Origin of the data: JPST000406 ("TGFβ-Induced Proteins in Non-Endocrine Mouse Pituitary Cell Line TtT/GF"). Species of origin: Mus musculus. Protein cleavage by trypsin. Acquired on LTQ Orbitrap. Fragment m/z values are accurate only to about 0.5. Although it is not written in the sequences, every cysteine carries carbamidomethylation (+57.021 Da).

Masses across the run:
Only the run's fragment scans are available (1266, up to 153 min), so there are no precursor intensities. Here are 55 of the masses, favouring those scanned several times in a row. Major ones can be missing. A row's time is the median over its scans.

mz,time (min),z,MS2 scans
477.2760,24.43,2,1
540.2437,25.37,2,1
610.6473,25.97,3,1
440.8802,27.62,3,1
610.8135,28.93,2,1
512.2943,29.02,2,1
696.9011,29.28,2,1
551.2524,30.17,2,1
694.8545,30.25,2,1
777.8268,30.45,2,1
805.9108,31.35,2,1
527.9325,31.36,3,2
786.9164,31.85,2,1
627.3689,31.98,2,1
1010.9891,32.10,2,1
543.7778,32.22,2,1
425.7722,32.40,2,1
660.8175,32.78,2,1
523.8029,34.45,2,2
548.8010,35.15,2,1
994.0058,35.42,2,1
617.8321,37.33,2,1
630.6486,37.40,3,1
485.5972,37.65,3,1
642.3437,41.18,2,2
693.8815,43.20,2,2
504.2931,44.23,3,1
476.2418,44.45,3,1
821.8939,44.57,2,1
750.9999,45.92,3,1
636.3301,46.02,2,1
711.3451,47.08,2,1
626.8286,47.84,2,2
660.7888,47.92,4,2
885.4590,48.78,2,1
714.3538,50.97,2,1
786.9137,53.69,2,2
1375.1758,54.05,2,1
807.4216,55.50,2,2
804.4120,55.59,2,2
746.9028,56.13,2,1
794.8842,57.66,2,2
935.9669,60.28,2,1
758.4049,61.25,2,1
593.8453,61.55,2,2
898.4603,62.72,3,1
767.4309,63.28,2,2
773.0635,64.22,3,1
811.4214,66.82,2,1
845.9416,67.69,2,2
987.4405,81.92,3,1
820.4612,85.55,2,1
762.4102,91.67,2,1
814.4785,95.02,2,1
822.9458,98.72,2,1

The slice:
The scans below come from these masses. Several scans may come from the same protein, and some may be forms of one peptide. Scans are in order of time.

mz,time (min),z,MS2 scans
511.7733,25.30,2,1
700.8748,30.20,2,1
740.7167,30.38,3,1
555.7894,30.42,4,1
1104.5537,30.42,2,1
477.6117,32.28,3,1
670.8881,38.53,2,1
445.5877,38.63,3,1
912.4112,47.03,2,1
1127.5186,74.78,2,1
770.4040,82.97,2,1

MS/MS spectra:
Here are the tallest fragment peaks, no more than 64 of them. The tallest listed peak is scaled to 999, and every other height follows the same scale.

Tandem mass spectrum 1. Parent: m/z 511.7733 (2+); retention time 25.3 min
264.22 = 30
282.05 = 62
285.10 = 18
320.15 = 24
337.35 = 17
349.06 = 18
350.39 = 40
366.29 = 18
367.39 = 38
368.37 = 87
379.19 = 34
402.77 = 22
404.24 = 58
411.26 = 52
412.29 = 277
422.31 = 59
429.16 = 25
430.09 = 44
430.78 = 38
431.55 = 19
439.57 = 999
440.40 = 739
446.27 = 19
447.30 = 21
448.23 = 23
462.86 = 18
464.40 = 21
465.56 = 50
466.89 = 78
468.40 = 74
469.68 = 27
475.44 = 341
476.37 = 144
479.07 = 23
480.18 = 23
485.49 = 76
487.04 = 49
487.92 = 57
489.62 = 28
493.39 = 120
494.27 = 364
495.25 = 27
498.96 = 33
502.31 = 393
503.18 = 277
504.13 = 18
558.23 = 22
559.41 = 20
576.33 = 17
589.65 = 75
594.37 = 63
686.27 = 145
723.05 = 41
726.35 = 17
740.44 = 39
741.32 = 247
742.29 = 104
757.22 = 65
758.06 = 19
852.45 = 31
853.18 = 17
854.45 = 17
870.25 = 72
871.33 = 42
Assigned peaks: y_5 594.37, y_6 741.32, y_7++ 439.57, b_3 282.05, b_4 429.16, b_5 558.23, b_6 686.27, b_7 757.22, b_8 870.25, y_3-NH3 320.15, y_4-NH3 448.23, prec-H2O++ 502.31, y_6 isotope 742.29, b_7 isotope 758.06, b_8 isotope 871.33
First choice: SGHFEQAIK[Label:13C(6)]
Conf.: 99%
From: Spectrin beta chain, non-erythrocytic 1 (Sptbn1, Q62261)

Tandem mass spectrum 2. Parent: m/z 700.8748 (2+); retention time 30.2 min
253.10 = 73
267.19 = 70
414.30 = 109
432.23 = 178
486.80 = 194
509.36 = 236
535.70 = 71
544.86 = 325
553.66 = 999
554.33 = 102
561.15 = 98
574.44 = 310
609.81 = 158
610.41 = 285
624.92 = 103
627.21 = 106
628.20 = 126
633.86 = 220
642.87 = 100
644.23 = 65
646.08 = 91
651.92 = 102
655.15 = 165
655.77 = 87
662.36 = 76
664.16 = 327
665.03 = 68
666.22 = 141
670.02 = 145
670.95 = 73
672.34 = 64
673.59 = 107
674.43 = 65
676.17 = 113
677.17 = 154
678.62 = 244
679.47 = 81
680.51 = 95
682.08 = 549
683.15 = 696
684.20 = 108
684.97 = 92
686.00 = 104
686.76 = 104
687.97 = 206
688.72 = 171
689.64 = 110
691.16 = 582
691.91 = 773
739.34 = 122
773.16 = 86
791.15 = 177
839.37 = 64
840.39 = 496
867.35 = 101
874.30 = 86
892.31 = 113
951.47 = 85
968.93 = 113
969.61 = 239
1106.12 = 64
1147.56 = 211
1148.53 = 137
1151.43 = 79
Assigned peaks: y_4 509.36, y_5 610.41, y_6 739.34, y_7 840.39, y_8 969.61, y_9++ 553.66, b_3 432.23, b_4 561.15, b_5 662.36, b_7 892.31, b_9 1151.43, b_10++ 624.92, y_9-H2O++ 544.86, b_5-H2O 644.23, b_7-H2O 874.30, a_2 267.19, prec-H2O++ 691.91
First choice: FFHETETPR[Label:13C(6)]PK[Label:13C(6)]
Conf.: 99%
From: NADH dehydrogenase [ubiquinone] 1 alpha subcomplex subunit 6 (Ndufa6, Q9CQZ5)

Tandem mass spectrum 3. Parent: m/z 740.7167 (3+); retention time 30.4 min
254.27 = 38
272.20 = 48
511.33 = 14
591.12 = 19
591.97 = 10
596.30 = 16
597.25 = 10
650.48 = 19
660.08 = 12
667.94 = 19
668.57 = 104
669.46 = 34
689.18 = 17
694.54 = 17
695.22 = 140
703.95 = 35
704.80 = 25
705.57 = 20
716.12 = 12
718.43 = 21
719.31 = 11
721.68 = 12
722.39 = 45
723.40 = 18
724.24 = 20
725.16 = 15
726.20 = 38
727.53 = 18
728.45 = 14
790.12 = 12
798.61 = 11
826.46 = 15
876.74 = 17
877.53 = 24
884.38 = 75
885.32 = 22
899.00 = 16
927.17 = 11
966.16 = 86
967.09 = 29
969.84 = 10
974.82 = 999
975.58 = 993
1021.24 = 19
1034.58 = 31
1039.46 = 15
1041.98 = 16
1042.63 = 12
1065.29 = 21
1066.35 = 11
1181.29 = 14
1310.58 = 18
Assigned peaks: y_7 884.38, y_16++ 974.82, y_17+++ 695.22, b_2 272.20, b_11++ 668.57, b_17++ 1034.58, y_16-H2O++ 966.16, b_2-H2O 254.27, y_7 isotope 885.32
First choice: HK[Label:13C(6)]PVTNQVECHPYLTQEK[Label:13C(6)]
Conf.: 99%
From: Aldose reductase-related protein 2 (Akr1b8, P45377)

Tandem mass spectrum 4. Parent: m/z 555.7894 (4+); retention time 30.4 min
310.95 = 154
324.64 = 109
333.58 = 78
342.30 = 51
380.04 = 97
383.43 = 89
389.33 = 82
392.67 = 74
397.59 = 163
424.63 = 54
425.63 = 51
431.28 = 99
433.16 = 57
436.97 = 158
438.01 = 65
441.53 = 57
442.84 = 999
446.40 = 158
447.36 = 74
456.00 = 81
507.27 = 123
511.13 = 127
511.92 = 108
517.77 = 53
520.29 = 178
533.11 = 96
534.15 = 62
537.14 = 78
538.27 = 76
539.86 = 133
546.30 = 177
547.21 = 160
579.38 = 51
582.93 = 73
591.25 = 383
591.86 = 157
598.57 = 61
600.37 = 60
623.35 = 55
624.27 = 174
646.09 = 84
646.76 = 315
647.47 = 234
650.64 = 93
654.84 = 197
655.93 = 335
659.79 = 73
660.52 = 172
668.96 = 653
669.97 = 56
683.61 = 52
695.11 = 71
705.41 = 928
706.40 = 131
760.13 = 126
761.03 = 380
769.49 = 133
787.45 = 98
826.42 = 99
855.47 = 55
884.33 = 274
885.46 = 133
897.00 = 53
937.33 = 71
Assigned peaks: y_4 511.13, y_5 624.27, y_6 787.45, y_7 884.33, y_7++ 442.84, y_9++ 591.25, y_10++ 655.93, y_11++ 705.41, y_12++ 769.49, y_13++ 826.42, b_8++ 456.00, b_9++ 520.29, b_10++ 600.37, b_11++ 668.96, b_13+++ 533.11, b_14++ 855.47, y_7 isotope 885.46
First choice: HK[Label:13C(6)]PVTNQVECHPYLTQEK[Label:13C(6)]
Conf.: 99%
From: Aldose reductase-related protein 2 (Akr1b8, P45377)

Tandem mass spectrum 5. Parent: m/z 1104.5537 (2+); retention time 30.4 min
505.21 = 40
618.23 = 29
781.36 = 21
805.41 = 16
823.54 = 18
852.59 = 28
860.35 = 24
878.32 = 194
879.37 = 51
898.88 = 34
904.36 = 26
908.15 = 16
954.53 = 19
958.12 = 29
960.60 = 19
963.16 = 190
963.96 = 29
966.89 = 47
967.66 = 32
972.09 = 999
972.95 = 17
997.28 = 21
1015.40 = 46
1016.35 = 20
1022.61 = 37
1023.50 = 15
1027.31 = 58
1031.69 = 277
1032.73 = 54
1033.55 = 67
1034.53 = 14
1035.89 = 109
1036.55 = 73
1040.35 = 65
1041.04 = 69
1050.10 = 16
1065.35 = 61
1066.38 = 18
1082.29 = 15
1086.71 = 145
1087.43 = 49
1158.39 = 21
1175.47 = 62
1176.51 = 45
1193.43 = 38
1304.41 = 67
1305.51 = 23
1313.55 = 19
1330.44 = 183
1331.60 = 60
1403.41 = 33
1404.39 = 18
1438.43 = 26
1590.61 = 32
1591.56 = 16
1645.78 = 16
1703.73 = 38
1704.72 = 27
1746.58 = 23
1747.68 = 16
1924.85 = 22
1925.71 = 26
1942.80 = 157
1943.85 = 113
Assigned peaks: y_4 505.21, y_5 618.23, y_6 781.36, y_7 878.32, y_10 1304.41, y_11 1403.41, y_14 1746.58, y_16 1942.80, y_16++ 972.09, y_17++ 1035.89, b_8 904.36, b_9 1033.55, b_10 1193.43, b_11 1330.44, b_13 1590.61, b_14 1703.73, b_16++ 966.89, b_17++ 1031.69, y_7-H2O 860.35, y_9-NH3 1158.39, y_16-H2O 1924.85, y_16-H2O++ 963.16, y_7 isotope 879.37, b_9 isotope 1034.53, y_10 isotope 1305.51, b_11 isotope 1331.60, y_11 isotope 1404.39, b_13 isotope 1591.56, b_14 isotope 1704.72, y_14 isotope 1747.68, y_16 isotope 1943.85
First choice: HKPVTNQVECHPYLTQEK
Conf.: 99%
From: Aldose reductase-related protein 2 (Akr1b8, P45377)

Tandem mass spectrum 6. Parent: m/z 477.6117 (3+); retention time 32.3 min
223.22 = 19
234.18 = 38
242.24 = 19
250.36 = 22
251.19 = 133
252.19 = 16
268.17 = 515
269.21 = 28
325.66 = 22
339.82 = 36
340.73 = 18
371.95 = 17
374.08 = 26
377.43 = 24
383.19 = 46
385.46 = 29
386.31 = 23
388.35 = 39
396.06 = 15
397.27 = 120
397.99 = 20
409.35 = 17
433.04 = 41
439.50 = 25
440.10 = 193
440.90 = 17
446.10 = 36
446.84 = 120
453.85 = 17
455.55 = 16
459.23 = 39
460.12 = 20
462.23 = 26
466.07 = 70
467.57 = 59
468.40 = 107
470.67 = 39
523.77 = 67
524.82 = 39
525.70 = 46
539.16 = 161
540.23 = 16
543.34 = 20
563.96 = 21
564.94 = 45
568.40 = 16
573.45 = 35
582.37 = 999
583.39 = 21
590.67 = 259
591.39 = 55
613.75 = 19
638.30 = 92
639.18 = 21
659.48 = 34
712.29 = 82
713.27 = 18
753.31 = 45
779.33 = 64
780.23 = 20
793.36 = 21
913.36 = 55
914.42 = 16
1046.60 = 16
Assigned peaks: y_2 268.17, y_3 383.19, y_5 539.16, y_6 638.30, y_7 753.31, y_10++ 523.77, y_11++ 590.67, y_12++ 659.48, y_12+++ 440.10, b_2 251.19, b_6++ 339.82, b_7 793.36, b_7++ 397.27, b_8++ 446.84, b_11++ 582.37, y_5 isotope 540.23, y_6 isotope 639.18
First choice: LHK[Label:13C(6)]PPVDVGVDSR[Label:13C(6)]
Conf.: 99%
From: Monocarboxylate transporter 4 (Slc16a3, P57787)

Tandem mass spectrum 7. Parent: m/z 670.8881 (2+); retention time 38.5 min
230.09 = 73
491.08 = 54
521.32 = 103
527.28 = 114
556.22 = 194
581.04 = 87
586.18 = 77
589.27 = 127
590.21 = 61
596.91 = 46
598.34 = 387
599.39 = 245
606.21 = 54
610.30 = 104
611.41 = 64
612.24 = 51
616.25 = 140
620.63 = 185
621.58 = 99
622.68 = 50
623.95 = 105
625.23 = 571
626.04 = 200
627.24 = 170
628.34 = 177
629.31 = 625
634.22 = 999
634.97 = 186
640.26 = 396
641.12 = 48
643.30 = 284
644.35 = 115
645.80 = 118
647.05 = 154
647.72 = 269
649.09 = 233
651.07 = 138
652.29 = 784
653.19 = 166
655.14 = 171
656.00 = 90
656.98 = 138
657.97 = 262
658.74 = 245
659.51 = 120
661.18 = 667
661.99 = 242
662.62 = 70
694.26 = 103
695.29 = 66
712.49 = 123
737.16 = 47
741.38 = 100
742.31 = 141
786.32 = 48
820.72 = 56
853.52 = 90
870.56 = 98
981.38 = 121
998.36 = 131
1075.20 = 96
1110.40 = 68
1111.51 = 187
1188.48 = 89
Assigned peaks: y_5 629.31, y_6 742.31, y_7 870.56, y_8 998.36, y_9 1111.51, y_9++ 556.22, b_2 230.09, b_6 712.49, b_10 1188.48, y_8-NH3 981.38, b_6-H2O 694.26
First choice: TQIQQLPEHIK[Label:13C(6)]
Conf.: 99%
From: Small ribosomal subunit protein uS10m (Mrps10, Q80ZK0)

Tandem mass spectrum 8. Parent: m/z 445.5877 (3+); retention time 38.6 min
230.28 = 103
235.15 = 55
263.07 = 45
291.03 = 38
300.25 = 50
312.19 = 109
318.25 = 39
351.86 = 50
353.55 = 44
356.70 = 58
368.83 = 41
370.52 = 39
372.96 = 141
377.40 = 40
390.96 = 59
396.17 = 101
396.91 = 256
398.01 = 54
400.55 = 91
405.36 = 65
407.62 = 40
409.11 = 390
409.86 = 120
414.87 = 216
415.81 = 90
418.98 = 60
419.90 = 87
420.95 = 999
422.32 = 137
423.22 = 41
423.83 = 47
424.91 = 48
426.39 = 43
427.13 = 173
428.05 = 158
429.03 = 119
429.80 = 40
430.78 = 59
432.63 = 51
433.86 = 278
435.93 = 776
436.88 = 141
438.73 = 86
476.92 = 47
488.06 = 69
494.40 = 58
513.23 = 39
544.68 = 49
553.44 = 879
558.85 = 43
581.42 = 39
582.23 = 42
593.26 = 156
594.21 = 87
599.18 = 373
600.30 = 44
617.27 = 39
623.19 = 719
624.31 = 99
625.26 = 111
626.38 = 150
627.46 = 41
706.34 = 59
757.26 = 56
Assigned peaks: y_5 623.19, y_5++ 312.19, y_7++ 432.63, y_9++ 553.44, y_10++ 617.27, b_5 599.18, b_7-H2O++ 396.17, b_5 isotope 600.30, y_5 isotope 624.31
First choice: TQIQQLPEHIK
Conf.: 98%
From: Small ribosomal subunit protein uS10m (Mrps10, Q80ZK0)

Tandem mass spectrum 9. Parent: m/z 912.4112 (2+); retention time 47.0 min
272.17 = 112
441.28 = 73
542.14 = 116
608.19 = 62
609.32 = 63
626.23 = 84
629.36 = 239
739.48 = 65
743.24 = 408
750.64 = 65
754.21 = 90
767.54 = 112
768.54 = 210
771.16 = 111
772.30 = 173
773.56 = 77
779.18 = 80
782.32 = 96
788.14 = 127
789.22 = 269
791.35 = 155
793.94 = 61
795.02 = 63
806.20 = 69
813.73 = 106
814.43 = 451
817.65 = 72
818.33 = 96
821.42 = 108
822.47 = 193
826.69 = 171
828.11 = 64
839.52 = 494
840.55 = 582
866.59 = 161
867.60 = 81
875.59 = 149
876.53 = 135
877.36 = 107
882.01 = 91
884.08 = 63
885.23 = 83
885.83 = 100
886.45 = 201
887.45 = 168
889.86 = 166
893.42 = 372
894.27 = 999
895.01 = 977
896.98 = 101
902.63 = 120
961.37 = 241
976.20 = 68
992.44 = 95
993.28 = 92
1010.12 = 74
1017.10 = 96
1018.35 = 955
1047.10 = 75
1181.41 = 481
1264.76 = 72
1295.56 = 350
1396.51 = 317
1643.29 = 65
Assigned peaks: y_3 441.28, y_4 542.14, y_5 629.36, y_6 743.24, y_7 814.43, y_8 961.37, y_9 1018.35, y_10 1181.41, y_11 1295.56, y_12 1396.51, y_14++ 791.35, y_16++ 884.08, b_8 806.20, y_14-H2O++ 782.32, b_7-NH3 626.23, b_8-NH3 789.22
First choice: GNAGQTNYGFANSTMER[Label:13C(6)]
Conf.: 99%
From: Fatty acid synthase (Fasn, P19096)

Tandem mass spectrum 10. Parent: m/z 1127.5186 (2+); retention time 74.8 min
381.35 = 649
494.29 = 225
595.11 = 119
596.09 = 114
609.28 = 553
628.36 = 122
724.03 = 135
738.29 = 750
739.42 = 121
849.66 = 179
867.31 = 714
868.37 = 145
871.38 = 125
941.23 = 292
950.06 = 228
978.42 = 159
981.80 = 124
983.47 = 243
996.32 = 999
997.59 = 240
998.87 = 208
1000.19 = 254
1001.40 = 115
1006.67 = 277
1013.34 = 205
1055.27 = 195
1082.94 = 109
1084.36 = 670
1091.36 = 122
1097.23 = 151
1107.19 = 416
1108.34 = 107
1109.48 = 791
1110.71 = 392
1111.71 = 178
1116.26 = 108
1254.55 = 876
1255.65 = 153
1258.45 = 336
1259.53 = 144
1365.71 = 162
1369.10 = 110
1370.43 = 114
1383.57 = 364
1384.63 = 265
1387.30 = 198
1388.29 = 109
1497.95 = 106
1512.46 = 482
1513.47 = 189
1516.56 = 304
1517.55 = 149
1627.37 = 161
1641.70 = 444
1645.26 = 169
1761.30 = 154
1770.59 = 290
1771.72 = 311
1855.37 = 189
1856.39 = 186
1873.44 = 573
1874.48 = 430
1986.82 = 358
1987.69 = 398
Assigned peaks: y_3 381.35, y_4 494.29, y_5 609.28, y_6 738.29, y_7 867.31, y_8 996.32, y_10 1254.55, y_11 1383.57, y_12 1512.46, y_13 1641.70, y_14 1770.59, y_15++ 950.06, y_16++ 1006.67, b_7 871.38, b_8 1000.19, b_10 1258.45, b_11 1387.30, b_12 1516.56, b_15 1873.44, b_16 1986.82, y_8-H2O 978.42, y_16-H2O++ 997.59, b_5-H2O 595.11, b_8-NH3 983.47, b_11-NH3 1370.43, y_6 isotope 739.42, y_7 isotope 868.37, y_10 isotope 1255.65, b_10 isotope 1259.53, y_11 isotope 1384.63, b_11 isotope 1388.29, y_12 isotope 1513.47, b_12 isotope 1517.55, y_14 isotope 1771.72, b_15 isotope 1874.48, b_16 isotope 1987.69
First choice: ELLQEEEEEEEEEDILSR[Label:13C(6)]
Conf.: 99%
From: Prolyl 3-hydroxylase 3 (P3h3, Q8CG70)

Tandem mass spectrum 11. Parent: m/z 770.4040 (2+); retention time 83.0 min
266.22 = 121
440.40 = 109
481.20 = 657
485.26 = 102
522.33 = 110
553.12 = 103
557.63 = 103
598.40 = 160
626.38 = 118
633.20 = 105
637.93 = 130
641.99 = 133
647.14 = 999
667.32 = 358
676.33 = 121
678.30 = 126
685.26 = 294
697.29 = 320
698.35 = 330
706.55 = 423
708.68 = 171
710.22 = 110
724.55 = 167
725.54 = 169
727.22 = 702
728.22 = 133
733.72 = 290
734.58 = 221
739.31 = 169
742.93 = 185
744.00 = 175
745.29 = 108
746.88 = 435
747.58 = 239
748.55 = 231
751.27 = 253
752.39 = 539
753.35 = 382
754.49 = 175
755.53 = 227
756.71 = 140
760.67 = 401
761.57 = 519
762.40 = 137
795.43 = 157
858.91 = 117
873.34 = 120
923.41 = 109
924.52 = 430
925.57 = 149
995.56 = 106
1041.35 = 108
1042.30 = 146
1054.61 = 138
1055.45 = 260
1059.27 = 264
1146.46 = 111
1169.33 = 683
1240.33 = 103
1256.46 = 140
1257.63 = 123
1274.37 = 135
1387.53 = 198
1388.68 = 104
Assigned peaks: y_2 266.22, y_4 481.20, y_5 667.32, y_6 795.43, y_7 924.52, y_8 1055.45, y_9 1169.33, y_10++ 641.99, y_11++ 685.26, b_5 485.26, b_7 745.29, b_8 873.34, b_9 1059.27, b_10 1146.46, b_11 1274.37, b_12 1387.53, b_7-H2O 727.22, b_9-H2O 1041.35, b_9-NH3 1042.30, b_11-H2O 1256.46, prec-H2O++ 761.57, y_7 isotope 925.57, b_11-H2O isotope 1257.63, b_12 isotope 1388.68
First choice: GISLNMEQWSQLK[Label:13C(6)]
Conf.: 99%
From: Activated RNA polymerase II transcriptional coactivator p15 (Sub1, P11031)

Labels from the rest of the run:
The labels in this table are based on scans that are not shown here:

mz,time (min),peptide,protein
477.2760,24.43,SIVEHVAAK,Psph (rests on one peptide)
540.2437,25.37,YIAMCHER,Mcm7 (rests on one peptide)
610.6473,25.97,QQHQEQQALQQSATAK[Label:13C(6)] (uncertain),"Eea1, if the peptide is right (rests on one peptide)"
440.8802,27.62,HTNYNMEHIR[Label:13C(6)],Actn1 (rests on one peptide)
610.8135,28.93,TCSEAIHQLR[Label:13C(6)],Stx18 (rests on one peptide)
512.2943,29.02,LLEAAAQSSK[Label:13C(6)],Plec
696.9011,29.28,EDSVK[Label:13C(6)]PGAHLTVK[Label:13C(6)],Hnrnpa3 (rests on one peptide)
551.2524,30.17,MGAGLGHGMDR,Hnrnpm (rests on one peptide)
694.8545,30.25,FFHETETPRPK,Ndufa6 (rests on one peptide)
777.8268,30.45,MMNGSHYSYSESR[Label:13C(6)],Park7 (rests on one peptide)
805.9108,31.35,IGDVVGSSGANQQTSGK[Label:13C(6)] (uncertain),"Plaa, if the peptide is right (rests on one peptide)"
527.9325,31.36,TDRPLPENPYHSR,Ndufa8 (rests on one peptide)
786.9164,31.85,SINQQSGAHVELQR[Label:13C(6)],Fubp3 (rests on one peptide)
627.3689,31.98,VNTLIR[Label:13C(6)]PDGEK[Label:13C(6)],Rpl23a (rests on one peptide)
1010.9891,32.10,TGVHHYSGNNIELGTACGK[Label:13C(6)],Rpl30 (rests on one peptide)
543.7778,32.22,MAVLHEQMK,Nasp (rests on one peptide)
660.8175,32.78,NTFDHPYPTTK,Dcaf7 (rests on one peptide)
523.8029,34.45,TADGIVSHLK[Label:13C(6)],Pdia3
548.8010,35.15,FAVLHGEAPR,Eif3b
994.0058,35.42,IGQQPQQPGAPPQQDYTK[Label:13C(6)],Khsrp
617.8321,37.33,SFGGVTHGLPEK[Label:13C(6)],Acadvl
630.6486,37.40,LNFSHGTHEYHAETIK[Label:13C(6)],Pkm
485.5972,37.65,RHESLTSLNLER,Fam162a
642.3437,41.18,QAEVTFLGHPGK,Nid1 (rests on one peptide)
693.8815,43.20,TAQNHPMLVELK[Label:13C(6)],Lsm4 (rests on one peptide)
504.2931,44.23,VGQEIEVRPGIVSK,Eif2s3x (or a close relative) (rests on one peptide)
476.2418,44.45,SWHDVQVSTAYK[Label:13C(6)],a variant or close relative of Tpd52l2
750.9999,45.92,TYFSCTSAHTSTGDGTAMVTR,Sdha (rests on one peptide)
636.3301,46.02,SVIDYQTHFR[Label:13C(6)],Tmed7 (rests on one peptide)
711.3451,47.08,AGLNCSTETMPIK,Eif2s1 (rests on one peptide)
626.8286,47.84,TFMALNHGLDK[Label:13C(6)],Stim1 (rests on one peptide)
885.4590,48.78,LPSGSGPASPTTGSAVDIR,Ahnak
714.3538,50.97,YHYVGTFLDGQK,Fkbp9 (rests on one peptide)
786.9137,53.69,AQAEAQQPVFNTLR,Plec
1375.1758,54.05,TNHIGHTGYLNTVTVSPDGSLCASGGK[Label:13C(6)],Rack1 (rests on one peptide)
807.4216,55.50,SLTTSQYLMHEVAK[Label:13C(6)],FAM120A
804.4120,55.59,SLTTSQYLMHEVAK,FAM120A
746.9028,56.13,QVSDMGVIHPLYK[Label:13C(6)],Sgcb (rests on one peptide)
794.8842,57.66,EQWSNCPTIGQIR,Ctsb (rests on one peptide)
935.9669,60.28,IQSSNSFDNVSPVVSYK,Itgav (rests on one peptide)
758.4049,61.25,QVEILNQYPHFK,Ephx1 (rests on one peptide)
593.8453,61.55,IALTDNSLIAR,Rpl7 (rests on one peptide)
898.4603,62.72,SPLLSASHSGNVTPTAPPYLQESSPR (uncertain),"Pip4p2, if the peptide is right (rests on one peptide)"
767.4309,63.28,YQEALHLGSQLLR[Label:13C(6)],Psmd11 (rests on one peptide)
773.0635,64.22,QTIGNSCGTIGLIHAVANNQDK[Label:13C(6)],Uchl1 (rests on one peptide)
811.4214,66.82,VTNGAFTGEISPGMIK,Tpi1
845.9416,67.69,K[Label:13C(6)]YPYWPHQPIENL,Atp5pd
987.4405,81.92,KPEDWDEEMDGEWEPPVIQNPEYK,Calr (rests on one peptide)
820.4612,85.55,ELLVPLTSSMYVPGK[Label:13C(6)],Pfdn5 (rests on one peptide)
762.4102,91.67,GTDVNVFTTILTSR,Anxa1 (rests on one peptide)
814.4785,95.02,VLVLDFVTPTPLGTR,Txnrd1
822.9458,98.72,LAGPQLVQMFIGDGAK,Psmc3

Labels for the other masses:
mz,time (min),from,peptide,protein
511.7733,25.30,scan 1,SGHFEQAIK[Label:13C(6)],Sptbn1
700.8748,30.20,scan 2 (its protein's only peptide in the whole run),FFHETETPR[Label:13C(6)]PK[Label:13C(6)],Ndufa6 (rests on one peptide)
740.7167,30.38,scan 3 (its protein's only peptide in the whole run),HK[Label:13C(6)]PVTNQVECHPYLTQEK[Label:13C(6)],Akr1b8 (rests on one peptide)
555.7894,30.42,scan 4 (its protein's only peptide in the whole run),HK[Label:13C(6)]PVTNQVECHPYLTQEK[Label:13C(6)],Akr1b8 (rests on one peptide)
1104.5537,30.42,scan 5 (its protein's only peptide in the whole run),HKPVTNQVECHPYLTQEK,Akr1b8 (rests on one peptide)
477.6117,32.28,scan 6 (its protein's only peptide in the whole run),LHK[Label:13C(6)]PPVDVGVDSR[Label:13C(6)],Slc16a3 (rests on one peptide)
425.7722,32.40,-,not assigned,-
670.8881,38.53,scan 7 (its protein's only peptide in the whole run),TQIQQLPEHIK[Label:13C(6)],Mrps10 (rests on one peptide)
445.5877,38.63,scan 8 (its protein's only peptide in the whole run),TQIQQLPEHIK,Mrps10 (rests on one peptide)
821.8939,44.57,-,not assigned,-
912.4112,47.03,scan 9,GNAGQTNYGFANSTMER[Label:13C(6)],Fasn
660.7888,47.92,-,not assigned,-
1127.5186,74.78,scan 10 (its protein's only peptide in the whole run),ELLQEEEEEEEEEDILSR[Label:13C(6)],P3h3 (rests on one peptide)
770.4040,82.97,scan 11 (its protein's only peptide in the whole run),GISLNMEQWSQLK[Label:13C(6)],Sub1 (rests on one peptide)